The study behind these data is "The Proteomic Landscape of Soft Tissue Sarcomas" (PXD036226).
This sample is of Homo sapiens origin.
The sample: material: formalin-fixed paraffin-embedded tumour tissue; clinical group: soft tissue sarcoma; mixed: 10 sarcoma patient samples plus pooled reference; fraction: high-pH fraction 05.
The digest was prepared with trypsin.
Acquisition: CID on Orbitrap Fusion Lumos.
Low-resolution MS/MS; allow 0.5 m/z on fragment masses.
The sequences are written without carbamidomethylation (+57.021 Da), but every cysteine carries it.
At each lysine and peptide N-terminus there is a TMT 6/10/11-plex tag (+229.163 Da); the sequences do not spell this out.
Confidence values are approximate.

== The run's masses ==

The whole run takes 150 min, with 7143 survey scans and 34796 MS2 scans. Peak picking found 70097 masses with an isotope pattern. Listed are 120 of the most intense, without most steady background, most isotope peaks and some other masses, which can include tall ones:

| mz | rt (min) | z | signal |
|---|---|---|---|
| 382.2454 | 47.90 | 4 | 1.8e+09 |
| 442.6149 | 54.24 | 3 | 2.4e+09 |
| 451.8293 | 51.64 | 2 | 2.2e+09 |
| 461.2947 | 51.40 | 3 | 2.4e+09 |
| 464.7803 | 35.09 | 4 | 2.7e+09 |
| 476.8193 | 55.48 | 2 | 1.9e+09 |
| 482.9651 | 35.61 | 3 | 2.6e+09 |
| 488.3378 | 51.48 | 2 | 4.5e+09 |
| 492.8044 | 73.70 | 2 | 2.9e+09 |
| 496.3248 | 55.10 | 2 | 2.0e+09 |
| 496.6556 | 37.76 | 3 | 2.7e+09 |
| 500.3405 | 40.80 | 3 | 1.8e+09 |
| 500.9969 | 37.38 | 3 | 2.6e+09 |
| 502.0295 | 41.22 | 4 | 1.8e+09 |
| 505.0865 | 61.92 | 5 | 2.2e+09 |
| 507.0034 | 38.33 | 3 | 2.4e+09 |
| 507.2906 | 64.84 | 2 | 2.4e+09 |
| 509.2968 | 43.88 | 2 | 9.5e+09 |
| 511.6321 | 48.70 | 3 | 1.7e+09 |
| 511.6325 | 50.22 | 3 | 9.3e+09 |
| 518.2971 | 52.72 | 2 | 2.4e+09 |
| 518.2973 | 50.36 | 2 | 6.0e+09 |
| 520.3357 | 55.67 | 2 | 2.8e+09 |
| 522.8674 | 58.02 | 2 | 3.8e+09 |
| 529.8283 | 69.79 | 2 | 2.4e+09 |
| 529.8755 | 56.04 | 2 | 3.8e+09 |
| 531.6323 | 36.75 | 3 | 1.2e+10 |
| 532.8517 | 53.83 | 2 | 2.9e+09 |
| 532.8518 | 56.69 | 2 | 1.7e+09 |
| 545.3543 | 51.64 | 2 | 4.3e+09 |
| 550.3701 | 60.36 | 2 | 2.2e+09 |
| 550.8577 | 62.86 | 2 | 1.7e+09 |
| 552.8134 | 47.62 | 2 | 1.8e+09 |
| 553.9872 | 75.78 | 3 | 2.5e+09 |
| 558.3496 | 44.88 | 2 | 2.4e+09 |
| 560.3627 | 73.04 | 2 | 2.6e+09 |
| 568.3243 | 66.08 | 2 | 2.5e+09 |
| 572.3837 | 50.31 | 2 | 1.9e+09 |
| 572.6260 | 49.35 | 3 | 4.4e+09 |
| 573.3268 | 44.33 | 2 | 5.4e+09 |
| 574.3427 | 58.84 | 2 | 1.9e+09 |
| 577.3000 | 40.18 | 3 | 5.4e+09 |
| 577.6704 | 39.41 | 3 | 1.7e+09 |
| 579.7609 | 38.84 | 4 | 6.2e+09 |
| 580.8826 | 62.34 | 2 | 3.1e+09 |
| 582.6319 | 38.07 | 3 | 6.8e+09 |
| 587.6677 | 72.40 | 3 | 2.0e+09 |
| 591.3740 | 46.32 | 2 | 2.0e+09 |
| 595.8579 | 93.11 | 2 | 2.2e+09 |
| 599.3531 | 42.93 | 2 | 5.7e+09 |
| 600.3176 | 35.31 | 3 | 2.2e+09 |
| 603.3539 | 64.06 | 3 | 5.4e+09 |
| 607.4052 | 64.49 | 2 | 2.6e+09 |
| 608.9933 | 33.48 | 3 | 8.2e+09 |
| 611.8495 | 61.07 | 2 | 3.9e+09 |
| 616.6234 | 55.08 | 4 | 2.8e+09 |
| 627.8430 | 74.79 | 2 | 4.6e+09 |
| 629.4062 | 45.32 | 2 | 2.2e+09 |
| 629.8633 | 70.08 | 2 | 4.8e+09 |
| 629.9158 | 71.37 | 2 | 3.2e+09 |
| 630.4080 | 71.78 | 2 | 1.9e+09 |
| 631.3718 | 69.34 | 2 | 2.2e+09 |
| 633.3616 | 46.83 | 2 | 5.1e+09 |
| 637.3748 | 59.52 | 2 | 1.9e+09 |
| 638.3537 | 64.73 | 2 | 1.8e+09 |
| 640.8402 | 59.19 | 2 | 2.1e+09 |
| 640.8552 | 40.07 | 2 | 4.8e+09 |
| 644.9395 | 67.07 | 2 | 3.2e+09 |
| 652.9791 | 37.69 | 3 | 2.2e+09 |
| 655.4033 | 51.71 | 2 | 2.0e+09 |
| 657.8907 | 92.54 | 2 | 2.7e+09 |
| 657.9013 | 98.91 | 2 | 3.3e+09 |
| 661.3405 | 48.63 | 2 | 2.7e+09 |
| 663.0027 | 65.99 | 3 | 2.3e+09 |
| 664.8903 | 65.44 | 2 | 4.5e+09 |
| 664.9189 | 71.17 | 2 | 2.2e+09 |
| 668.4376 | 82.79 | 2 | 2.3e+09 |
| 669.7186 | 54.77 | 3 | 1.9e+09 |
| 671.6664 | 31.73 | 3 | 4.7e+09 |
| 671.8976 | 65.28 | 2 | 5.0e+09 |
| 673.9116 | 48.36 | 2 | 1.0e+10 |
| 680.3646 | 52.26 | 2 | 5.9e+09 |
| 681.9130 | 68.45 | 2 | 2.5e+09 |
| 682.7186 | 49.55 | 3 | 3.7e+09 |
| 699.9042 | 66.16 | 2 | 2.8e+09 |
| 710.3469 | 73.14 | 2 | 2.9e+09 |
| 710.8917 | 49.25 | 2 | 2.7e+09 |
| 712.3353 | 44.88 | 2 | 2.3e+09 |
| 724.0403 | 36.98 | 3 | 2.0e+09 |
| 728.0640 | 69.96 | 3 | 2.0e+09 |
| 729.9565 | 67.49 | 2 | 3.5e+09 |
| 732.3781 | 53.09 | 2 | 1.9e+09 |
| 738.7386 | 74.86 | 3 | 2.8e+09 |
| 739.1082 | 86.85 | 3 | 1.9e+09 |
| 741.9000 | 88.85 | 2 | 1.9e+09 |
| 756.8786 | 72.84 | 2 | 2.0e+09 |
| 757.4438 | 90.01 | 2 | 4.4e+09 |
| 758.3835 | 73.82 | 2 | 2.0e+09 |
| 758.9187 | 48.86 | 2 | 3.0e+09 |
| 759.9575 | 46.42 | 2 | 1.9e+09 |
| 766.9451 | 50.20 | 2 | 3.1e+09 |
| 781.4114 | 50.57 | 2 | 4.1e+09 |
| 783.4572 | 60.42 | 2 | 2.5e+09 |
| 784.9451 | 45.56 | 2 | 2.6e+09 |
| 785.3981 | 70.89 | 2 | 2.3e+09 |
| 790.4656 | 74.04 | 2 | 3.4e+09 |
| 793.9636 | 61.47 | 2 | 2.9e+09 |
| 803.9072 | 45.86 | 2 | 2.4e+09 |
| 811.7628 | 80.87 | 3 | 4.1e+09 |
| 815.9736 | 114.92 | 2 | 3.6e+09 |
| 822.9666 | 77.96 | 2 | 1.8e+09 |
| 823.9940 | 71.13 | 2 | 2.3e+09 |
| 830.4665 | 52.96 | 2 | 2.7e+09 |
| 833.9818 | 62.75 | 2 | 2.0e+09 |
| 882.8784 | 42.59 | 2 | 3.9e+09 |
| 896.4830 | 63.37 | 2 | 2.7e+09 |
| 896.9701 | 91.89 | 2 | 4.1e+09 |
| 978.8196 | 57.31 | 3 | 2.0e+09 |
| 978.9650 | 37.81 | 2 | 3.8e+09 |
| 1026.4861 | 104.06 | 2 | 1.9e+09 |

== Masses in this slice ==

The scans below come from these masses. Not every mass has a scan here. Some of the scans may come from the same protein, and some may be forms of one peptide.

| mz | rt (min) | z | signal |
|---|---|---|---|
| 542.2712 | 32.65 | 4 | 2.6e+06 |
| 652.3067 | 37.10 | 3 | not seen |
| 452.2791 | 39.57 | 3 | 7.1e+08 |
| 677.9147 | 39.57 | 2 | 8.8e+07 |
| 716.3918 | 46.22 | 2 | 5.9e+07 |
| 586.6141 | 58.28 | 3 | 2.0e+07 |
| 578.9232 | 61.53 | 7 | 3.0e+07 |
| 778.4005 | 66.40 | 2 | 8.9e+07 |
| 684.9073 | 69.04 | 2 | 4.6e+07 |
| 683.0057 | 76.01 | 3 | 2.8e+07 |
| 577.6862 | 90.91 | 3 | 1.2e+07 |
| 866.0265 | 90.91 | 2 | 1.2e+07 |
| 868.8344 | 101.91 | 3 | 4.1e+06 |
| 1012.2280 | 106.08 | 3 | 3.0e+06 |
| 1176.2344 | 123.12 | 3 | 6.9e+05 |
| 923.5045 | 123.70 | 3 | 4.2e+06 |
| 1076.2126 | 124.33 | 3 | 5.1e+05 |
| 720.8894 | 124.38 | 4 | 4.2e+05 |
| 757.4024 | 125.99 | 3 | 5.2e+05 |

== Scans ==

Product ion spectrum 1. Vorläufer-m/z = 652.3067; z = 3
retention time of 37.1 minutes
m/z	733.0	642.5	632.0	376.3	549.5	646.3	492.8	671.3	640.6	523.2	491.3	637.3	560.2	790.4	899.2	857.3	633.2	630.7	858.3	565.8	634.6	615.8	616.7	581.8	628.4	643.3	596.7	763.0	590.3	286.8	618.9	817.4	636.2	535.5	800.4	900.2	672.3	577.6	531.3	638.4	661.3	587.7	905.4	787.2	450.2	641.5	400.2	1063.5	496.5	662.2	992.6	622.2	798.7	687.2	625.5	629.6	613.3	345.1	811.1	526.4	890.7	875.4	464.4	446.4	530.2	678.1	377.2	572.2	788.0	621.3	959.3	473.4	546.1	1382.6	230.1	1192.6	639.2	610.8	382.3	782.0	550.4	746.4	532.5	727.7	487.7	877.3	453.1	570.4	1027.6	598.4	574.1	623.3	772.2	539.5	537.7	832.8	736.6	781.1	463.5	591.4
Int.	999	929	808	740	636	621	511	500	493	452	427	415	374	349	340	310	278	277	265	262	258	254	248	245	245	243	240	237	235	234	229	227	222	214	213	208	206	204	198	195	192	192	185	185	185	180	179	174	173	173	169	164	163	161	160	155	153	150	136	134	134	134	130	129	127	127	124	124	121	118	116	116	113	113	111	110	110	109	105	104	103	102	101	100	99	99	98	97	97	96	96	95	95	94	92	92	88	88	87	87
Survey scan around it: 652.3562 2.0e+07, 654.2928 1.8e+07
Candidate: unassigned

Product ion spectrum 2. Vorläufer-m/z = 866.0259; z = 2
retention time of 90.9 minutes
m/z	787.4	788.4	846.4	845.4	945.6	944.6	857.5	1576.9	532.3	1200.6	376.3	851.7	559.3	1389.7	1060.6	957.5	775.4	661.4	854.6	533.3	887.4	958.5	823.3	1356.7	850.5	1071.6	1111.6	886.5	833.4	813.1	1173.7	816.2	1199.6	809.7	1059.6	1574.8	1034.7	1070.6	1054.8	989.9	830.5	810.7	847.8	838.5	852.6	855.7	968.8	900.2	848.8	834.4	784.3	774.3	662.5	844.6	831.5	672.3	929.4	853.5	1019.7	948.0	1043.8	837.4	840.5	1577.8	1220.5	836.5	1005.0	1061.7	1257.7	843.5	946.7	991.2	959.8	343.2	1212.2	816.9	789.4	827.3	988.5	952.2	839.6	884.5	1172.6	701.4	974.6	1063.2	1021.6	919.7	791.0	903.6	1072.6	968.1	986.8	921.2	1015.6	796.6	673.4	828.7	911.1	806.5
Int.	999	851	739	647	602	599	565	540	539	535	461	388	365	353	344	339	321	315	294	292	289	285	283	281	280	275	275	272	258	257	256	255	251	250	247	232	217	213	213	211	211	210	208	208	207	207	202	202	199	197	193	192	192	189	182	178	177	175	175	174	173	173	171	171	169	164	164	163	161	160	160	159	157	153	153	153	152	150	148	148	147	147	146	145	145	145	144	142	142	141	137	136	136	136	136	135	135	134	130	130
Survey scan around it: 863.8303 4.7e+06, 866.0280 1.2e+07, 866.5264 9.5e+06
Candidate: LSEIDVALEGVK
Certainty: high
Assignments: 343.2 b1, 376.3 y1, 532.3 y3, 559.3 b3, 661.4 y4, 672.3 b4, 774.3 y5, 787.4 b5, 845.4 y6, 857.5 precursor-H2O^2, 886.5 b6, 944.6 y7, 957.5 b7, 1059.6 y8, 1070.6 b8, 1172.6 y9, 1199.6 b9

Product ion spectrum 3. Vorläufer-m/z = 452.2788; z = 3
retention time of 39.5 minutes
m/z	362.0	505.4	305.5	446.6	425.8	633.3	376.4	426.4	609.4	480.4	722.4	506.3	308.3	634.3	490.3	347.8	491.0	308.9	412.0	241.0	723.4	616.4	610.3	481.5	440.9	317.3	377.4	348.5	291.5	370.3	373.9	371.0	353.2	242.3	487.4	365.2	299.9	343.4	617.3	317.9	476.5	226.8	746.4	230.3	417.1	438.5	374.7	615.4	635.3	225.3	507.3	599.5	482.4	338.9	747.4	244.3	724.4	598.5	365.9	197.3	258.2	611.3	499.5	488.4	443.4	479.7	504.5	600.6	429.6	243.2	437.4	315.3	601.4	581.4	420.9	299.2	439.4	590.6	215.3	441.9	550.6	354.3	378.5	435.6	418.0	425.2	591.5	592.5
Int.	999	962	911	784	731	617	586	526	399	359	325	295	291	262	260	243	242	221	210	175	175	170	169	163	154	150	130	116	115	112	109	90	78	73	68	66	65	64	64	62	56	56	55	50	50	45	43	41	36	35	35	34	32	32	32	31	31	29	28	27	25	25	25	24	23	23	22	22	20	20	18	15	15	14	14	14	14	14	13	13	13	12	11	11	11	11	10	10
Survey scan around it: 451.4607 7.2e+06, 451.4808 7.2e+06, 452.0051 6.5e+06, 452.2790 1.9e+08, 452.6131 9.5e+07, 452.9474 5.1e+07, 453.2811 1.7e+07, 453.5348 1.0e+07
Candidate: LHELQEK
Certainty: fairly high
Assignments: 305.5 b3^2, 317.3 y3^2, 343.4 b1, 362.0 b4^2, 373.9 y4^2, 376.4 y1, 377.4 y1 13C, 425.8 b5^2, 446.6 precursor-H2O^3, 480.4 b2, 487.4 y2-H2O, 490.3 b6^2, 505.4 y2, 506.3 y2 13C, 609.4 b3, 610.3 b3 13C, 615.4 y3-H2O, 616.4 y3-NH3, 617.3 y3-NH3 13C, 633.3 y3, 634.3 y3 13C, 722.4 b4, 723.4 b4 13C, 746.4 y4, 747.4 y4 13C

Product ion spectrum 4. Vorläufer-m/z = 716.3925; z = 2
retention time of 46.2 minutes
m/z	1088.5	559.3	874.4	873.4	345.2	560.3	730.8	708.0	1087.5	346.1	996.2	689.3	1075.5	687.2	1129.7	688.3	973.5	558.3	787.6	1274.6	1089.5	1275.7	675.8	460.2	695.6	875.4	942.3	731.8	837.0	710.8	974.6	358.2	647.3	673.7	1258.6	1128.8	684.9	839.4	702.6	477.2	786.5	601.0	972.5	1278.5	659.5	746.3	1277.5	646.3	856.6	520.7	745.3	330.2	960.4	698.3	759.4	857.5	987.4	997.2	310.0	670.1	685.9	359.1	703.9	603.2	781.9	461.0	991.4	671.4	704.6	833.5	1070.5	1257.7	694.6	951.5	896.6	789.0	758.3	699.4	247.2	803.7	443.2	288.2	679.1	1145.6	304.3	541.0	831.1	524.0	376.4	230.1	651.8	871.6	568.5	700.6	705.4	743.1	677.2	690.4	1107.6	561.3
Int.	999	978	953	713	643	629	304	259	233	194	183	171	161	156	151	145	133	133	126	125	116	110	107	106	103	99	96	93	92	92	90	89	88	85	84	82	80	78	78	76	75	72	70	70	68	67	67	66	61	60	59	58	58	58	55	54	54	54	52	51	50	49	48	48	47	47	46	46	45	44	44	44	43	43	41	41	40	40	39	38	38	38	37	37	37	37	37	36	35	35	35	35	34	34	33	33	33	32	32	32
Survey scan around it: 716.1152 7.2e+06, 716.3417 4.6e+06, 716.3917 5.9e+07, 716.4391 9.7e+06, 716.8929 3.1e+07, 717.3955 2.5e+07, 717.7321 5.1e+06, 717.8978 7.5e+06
Candidate: QTVEADVN[Deamidated]GLR
Certainty: high
Assignments: 288.2 y2, 330.2 a1, 345.2 y3, 358.2 b1, 443.2 y4-NH3, 460.2 y4, 558.3 b3, 559.3 y5, 687.2 b4, 745.3 y7, 758.3 b5, 873.4 b6, 874.4 y8, 875.4 y8 13C, 972.5 b7, 973.5 y9, 974.6 y9 13C, 1070.5 b8-NH3, 1087.5 b8, 1257.7 b10

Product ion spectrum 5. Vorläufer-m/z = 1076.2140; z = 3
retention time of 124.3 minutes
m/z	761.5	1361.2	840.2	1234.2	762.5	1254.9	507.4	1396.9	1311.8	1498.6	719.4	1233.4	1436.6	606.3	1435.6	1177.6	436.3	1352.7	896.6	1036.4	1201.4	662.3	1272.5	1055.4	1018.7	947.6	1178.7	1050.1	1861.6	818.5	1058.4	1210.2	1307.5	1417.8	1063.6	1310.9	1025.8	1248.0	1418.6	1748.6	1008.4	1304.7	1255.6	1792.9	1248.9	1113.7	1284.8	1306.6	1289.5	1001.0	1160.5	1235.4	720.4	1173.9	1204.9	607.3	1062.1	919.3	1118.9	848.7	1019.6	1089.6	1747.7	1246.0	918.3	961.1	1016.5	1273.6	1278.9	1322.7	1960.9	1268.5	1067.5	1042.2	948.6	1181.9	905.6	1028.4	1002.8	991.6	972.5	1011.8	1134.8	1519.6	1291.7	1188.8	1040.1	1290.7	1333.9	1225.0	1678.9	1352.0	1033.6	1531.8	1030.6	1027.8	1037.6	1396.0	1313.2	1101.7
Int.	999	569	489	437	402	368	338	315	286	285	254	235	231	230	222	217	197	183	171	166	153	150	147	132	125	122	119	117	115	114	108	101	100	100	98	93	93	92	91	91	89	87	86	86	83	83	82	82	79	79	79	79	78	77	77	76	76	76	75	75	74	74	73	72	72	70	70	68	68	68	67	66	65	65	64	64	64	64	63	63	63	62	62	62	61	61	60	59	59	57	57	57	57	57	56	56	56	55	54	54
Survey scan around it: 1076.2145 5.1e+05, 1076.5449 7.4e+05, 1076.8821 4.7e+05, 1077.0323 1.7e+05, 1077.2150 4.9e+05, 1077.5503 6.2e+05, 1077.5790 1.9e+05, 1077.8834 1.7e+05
Candidate: ITAFVPNDGCLNFIEEN[Deamidated]DEVLVAGFGR
Certainty: fairly high
Assignments: 436.3 y4, 507.4 y5, 606.3 y6, 607.3 y6 13C, 662.3 b4, 719.4 y7, 720.4 y7 13C, 761.5 b5, 762.5 b5 13C, 818.5 y8, 840.2 b13^2, 896.6 b14^2 or y16-H2O^2, 905.6 y16^2, 947.6 y9, 948.6 y9 13C, 961.1 b15^2, 972.5 b7, 1016.5 b16-H2O^2, 1025.8 b16^2, 1042.2 y18^2, 1160.5 y11-NH3, 1177.6 y11, 1178.7 y11 13C, 1233.4 y22^2, 1254.9 b20^2, 1304.7 b10, 1306.6 y12, 1361.2 b22^2, 1417.8 b11, 1418.6 b11 13C, 1435.6 y13, 1436.6 y13 13C, 1498.6 b25^2, 1531.8 b12, 1678.9 b13, 1792.9 y16-NH3

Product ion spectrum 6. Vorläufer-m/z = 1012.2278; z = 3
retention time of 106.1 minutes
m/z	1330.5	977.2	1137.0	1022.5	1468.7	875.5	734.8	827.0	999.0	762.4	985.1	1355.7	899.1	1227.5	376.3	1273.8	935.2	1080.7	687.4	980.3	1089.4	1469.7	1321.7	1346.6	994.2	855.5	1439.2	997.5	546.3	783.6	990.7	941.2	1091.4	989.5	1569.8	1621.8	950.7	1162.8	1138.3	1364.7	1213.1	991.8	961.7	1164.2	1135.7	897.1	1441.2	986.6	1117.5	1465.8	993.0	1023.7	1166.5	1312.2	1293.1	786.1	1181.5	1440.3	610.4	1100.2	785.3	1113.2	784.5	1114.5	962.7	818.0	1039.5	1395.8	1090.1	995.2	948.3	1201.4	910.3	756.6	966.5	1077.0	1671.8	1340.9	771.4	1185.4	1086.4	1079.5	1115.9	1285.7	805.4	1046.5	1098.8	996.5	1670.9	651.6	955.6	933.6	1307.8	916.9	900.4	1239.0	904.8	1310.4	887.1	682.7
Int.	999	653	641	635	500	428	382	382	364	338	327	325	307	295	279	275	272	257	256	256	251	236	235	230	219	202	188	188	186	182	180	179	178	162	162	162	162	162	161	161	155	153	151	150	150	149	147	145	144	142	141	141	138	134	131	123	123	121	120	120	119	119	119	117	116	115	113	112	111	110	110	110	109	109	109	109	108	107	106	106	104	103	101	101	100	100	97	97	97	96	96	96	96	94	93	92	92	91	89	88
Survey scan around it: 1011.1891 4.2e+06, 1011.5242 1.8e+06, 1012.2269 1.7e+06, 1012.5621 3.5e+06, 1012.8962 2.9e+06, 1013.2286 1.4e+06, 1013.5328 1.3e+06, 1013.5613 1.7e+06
Candidate: TLN[Deamidated]QPDSQLQLTTGN[Deamidated]GLFLSEGLK
Certainty: low
Alternative assignments: TLNQ[Deamidated]PDSQLQLTTGN[Deamidated]GLFLSEGLK - very low
Assignments (top candidate): 376.3 y1, 546.3 y3, 687.4 b4, 734.8 b11^2, 762.4 y5, 785.3 b12^2, 827.0 b13-H2O^2, 875.5 y6, 950.7 b16^2, 1022.5 y7, 1023.7 y7 13C, 1080.7 b18^2, 1114.5 b8, 1135.7 y8, 1137.0 b19^2, 1227.5 b9, 1273.8 b22^2, 1307.8 y10, 1330.5 b23^2, 1346.6 y11-H2O, 1355.7 b10, 1364.7 y11, 1465.8 y12, 1468.7 b11, 1469.7 b11 13C, 1569.8 b12

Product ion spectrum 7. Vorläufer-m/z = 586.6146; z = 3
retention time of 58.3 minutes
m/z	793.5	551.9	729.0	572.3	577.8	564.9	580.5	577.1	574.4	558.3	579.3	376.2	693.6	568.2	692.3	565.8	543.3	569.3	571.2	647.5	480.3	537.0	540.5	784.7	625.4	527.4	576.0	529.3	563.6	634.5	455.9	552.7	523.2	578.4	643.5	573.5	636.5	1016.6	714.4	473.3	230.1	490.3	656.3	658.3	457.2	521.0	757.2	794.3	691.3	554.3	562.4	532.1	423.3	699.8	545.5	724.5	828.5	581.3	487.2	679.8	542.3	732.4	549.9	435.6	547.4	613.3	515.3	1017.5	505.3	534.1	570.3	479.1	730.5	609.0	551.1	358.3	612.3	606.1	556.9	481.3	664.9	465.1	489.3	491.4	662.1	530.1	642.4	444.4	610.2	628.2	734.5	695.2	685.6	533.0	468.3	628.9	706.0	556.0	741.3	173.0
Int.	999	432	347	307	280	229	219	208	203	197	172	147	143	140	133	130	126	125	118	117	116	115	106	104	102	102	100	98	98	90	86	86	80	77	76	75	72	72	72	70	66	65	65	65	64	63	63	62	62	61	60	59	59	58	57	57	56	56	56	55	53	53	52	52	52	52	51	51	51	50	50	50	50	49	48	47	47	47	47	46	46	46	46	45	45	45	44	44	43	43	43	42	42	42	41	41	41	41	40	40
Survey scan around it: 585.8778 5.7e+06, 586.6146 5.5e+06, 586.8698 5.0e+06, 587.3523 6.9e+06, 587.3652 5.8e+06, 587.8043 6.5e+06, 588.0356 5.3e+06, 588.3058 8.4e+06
Candidate: unknown

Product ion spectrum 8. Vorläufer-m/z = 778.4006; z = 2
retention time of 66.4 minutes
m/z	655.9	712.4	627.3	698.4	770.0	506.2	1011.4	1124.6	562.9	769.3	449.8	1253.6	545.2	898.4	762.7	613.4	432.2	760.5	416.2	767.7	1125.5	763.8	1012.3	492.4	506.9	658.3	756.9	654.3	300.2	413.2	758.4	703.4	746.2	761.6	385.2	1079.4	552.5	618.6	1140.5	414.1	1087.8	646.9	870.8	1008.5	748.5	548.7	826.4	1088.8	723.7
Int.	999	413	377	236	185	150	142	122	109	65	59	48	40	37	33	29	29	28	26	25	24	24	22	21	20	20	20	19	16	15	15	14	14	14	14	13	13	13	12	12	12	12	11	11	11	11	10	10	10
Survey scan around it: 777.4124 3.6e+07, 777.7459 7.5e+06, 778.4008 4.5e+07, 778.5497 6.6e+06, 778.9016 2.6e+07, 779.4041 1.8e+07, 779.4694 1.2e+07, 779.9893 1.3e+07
Candidate: ADTHDEILEGLN
Certainty: high
Assignments: 416.2 b2, 432.2 y4, 449.8 b6^2, 506.2 b7^2, 545.2 y5, 562.9 b8^2, 627.3 b9^2, 655.9 b10^2, 658.3 y6, 712.4 b11^2, 898.4 b6, 1011.4 b7, 1012.3 b7 13C, 1124.6 b8, 1125.5 b8 13C, 1253.6 b9

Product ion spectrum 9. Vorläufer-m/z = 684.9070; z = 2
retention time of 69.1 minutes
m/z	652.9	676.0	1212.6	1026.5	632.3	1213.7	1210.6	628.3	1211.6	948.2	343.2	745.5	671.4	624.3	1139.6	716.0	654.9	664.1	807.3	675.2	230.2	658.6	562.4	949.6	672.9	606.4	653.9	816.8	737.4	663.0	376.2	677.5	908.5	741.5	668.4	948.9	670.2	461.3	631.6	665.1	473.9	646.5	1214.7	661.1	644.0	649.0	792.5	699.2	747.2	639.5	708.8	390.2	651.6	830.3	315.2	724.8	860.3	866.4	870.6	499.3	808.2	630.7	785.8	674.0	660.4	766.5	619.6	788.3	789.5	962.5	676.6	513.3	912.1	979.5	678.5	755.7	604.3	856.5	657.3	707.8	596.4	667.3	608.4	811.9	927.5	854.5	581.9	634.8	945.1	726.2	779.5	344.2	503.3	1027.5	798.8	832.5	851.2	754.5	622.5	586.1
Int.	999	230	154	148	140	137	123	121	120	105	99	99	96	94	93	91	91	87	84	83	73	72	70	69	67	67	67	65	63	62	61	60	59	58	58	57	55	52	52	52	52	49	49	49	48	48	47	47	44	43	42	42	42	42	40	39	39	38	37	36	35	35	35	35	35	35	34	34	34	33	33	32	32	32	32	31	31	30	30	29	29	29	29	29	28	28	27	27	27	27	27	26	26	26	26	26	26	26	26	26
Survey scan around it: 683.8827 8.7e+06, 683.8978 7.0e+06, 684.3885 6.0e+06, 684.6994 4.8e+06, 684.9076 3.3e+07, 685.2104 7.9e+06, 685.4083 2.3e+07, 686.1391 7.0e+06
Candidate: unidentified

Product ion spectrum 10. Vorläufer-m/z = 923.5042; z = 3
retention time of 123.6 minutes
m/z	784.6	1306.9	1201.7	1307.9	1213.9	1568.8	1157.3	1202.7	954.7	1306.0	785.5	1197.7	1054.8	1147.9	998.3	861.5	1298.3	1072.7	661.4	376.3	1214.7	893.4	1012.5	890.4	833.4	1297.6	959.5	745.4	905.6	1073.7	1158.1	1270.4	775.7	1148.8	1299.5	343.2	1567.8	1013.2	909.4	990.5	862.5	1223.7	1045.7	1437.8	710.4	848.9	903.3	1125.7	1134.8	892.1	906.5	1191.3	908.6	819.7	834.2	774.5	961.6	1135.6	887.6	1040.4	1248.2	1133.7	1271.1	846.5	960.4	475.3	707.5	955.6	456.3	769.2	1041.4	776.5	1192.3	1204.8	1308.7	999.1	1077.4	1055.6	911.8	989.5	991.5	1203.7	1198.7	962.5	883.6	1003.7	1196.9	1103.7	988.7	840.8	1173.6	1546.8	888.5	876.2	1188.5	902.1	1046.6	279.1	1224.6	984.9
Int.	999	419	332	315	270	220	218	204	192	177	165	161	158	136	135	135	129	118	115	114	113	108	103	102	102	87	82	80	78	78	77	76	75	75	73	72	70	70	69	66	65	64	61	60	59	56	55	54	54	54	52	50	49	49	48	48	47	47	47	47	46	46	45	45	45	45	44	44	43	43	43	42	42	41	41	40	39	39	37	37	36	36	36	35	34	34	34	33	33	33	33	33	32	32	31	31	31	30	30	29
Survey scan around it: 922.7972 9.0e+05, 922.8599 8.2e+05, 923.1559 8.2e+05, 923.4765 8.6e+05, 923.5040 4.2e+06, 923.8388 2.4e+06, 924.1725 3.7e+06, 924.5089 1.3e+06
Candidate: unidentified

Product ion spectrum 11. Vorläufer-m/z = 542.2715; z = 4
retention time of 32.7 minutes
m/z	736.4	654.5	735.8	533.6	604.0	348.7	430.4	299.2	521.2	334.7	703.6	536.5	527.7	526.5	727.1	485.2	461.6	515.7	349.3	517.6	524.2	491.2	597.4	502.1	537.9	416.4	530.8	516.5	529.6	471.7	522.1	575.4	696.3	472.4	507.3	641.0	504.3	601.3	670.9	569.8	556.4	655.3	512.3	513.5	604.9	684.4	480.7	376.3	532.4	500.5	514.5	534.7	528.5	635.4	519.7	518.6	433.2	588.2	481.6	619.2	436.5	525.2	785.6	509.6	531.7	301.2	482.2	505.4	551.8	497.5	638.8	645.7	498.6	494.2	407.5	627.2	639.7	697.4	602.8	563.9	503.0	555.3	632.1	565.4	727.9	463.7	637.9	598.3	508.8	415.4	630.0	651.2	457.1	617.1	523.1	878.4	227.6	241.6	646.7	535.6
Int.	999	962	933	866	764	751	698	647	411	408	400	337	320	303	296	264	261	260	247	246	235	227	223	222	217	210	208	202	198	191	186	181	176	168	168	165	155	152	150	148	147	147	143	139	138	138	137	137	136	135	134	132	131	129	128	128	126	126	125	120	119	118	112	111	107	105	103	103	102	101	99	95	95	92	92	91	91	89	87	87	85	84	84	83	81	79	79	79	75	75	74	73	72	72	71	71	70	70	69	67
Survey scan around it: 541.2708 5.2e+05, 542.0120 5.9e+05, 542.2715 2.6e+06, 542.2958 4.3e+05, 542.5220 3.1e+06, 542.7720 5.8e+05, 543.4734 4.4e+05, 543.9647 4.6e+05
Candidate: DHDVYTGNCAHYQK
Certainty: high
Assignments: 241.6 b2^2, 299.2 b3^2, 348.7 b4^2, 376.3 y1, 430.4 b5^2, 482.2 b2, 504.3 y2, 575.4 y7^2, 597.4 b3, 598.3 b3 13C, 604.0 y8^2, 654.5 y9^2, 696.3 b4, 697.4 b4 13C, 735.8 y10^2, 785.6 y11^2

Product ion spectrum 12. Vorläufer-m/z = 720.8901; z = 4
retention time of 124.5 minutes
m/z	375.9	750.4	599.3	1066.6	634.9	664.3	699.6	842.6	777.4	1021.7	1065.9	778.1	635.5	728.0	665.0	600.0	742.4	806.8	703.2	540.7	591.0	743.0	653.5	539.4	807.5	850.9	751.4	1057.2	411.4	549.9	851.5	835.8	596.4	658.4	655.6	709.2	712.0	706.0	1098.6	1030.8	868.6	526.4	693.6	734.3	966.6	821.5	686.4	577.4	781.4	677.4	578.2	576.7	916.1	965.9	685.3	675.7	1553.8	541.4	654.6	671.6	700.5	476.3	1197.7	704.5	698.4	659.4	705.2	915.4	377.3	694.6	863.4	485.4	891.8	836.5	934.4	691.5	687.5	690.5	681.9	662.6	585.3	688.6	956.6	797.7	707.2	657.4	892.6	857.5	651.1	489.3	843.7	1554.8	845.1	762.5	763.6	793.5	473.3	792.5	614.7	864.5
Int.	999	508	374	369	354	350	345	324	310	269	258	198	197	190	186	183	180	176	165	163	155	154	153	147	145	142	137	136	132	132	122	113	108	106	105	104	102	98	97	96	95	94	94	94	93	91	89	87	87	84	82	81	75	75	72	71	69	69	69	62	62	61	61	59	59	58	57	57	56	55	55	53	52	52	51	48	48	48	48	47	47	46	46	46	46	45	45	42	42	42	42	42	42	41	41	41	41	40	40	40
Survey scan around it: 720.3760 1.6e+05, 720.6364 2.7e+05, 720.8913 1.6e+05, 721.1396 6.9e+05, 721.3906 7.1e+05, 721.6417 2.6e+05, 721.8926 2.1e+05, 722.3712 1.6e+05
Candidate: LEWPLTEVAEGVFETEAPGGYK
Certainty: high
Assignments: 375.9 y5^2 or y1, 411.4 y6^2, 526.4 y8^2, 539.4 y2, 591.0 y9^2, 596.4 y3, 599.3 b8^2, 634.9 b9^2, 653.5 y4, 654.6 y4 13C, 658.4 b3, 659.4 b3 13C, 664.3 y10^2, 699.6 b10^2, 728.0 b11^2, 742.4 y12^2, 750.4 y5, 751.4 y5 13C, 777.4 b12^2, 806.8 y13^2, 821.5 y6, 842.6 y14^2, 850.9 b13^2, 868.6 b5, 956.6 y16^2, 1021.7 b16-H2O^2, 1030.8 b16^2, 1057.2 b17-H2O^2, 1065.9 b17^2, 1098.6 b7, 1197.7 b8, 1553.8 b12, 1554.8 b12 13C

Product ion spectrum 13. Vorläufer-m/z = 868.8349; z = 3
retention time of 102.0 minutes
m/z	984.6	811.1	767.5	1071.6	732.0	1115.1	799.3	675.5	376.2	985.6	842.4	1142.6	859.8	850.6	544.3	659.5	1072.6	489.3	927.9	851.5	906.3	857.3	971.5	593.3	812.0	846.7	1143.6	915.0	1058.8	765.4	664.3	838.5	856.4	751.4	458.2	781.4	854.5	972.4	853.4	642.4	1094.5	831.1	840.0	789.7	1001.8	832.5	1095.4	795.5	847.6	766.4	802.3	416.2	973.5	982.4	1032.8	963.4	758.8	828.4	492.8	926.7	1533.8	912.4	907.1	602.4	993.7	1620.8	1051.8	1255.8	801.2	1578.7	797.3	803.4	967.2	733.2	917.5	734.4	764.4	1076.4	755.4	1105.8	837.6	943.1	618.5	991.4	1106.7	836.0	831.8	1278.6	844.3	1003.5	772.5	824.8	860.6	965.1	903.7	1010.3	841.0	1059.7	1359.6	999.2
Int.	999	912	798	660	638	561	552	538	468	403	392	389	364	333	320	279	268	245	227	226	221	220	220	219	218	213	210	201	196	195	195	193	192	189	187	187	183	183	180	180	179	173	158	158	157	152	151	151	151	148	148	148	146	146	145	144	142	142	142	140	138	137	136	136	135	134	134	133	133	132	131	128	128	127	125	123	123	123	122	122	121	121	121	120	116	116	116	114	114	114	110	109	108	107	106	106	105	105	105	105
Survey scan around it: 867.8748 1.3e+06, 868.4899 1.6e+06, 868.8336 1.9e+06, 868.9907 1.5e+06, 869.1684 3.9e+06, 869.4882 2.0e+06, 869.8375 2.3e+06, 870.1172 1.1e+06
Candidate: ADGAPSAAPPDGLLASPDLGLLK
Certainty: high
Assignments: 376.2 y1, 416.2 b2, 489.3 y2, 544.3 b4, 602.4 y3, 642.4 y4-NH3, 659.5 y4, 675.5 b13^2, 732.0 b14^2, 767.5 b15^2, 772.5 y5, 781.4 b7-H2O, 799.3 b7, 811.1 b16^2, 842.4 a8, 850.6 b17-H2O^2, 859.8 b17^2, 903.7 y16^2, 984.6 y7, 985.6 y7 13C, 1058.8 b21^2, 1071.6 y8, 1072.6 y8 13C, 1115.1 b22^2, 1142.6 y9, 1143.6 y9 13C, 1255.8 y10, 1533.8 b15, 1620.8 b16

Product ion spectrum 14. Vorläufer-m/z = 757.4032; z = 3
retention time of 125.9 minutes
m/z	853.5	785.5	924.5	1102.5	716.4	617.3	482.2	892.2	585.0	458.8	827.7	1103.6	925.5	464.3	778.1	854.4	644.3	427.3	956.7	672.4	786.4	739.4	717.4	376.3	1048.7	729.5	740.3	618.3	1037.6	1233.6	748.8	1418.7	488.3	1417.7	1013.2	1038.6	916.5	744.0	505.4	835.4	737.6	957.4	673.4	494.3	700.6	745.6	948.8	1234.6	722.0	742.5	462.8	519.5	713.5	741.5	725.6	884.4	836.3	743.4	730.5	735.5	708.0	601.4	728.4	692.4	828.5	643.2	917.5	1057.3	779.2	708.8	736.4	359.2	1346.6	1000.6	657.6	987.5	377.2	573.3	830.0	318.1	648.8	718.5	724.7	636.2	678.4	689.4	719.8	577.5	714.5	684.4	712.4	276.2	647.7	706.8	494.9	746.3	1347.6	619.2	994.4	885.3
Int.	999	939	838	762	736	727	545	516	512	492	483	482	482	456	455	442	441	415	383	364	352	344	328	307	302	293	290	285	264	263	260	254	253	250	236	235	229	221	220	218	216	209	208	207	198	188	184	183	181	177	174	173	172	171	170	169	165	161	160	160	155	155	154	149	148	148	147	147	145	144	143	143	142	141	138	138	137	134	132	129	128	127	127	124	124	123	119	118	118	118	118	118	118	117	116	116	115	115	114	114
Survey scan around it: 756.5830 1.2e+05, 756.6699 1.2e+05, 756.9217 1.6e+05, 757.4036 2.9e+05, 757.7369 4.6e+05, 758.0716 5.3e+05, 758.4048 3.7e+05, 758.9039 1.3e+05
Candidate: LEEALMADMLAHVEELAR
Certainty: high
Assignments: 359.2 y3, 427.3 y7^2, 462.8 y8^2, 488.3 y4, 519.5 y9^2, 585.0 y10^2, 601.4 b3, 617.3 y5, 618.3 y5 13C, 672.4 b4, 673.4 b4 13C, 716.4 y6, 717.4 y6 13C, 778.1 b12^2, 785.5 b5, 786.4 b5 13C, 827.7 b13^2, 835.4 y15^2 or y7-H2O, 853.5 y7, 854.4 y7 13C, 892.2 b14^2, 916.5 b6, 917.5 b6 13C, 924.5 y8, 925.5 y8 13C, 956.7 b15^2, 987.5 b7, 1013.2 b16^2, 1037.6 y9, 1048.7 b17^2, 1102.5 b8, 1103.6 b8 13C, 1233.6 b9, 1234.6 b9 13C, 1346.6 b10, 1347.6 b10 13C, 1417.7 b11, 1418.7 b11 13C

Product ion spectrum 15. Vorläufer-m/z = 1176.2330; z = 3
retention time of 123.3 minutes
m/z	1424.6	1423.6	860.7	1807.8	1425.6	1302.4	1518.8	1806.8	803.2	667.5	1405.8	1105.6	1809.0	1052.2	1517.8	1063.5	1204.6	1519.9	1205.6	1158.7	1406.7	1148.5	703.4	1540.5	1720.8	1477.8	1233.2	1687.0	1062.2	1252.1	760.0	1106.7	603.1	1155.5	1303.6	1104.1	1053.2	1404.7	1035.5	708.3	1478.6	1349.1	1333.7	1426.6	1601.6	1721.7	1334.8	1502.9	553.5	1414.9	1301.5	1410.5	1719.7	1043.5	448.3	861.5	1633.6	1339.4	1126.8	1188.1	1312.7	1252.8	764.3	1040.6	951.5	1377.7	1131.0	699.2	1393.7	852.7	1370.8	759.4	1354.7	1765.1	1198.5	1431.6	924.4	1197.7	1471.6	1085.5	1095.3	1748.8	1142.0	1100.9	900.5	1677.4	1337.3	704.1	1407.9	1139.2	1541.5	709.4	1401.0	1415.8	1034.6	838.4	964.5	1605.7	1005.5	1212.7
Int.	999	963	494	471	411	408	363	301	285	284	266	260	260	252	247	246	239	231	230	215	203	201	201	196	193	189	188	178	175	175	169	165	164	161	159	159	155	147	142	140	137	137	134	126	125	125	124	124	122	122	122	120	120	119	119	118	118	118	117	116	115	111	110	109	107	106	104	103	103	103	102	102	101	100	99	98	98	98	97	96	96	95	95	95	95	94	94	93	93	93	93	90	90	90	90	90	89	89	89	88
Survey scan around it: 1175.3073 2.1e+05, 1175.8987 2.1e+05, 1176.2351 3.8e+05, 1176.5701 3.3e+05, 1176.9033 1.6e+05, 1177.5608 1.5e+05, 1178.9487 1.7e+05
Candidate: FTEQVEAAVEALSSDPAQPMDENEFIDASR with an M+1 precursor
Certainty: medium
Alternative assignments: FTEQVEAAVEALSSDPAQ[Deamidated]PMDENEFIDASR - very low
Assignments (top candidate): 448.3 y4, 708.3 y6, 860.7 y15^2, 951.5 y8, 1034.6 b7, 1052.2 b18^2, 1063.5 y9-NH3, 1105.6 b8, 1106.7 b8 13C, 1204.6 b9, 1333.7 b10, 1334.8 b10 13C, 1404.7 b11, 1423.6 y12, 1424.6 y12 13C, 1517.8 b12, 1605.7 y14-NH3, 1719.7 y15, 1806.8 b15

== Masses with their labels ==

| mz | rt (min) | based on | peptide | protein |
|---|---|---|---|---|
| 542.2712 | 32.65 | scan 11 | DHDVYTGNCAHYQK | ANGPTL2 |
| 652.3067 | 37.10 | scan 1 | unknown | - |
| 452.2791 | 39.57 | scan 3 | LHELQEK | - |
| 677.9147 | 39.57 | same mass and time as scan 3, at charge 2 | LHELQEK | - |
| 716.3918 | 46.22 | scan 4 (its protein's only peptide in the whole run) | QTVEADVN[Deamidated]GLR | KRT16 (or a close relative), a contaminant (rests on one peptide) |
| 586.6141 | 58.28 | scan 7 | unknown | - |
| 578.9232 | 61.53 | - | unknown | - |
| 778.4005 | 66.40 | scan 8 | ADTHDEILEGLN | SERPINA1 |
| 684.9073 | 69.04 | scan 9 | unknown | - |
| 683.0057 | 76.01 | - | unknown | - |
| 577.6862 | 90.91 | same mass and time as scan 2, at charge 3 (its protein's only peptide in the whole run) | LSEIDVALEGVK | EFHD1 (rests on one peptide) |
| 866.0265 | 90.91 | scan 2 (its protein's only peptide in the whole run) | LSEIDVALEGVK | EFHD1 (rests on one peptide) |
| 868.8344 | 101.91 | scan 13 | ADGAPSAAPPDGLLASPDLGLLK | JUND |
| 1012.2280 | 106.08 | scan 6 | TLN[Deamidated]QPDSQLQLTTGN[Deamidated]GLFLSEGLK (site uncertain) | SERPINA1 |
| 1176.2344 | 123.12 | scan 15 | FTEQVEAAVEALSSDPAQPMDENEFIDASR with an M+1 precursor (uncertain) | CTNNA1, if the peptide is right |
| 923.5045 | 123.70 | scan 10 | unknown | - |
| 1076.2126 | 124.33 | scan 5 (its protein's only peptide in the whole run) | ITAFVPNDGCLNFIEEN[Deamidated]DEVLVAGFGR | RPS23 (rests on one peptide) |
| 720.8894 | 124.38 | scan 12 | LEWPLTEVAEGVFETEAPGGYK | GLOD4 |
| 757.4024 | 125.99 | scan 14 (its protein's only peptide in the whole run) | LEEALMADMLAHVEELAR | MBD3 (rests on one peptide) |

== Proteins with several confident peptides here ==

- Scans 6 and 8: 2 peptides of Alpha-1-antitrypsin (SERPINA1, P01009). These scans cover residues 94-105 and 126-149 of its 418 residues.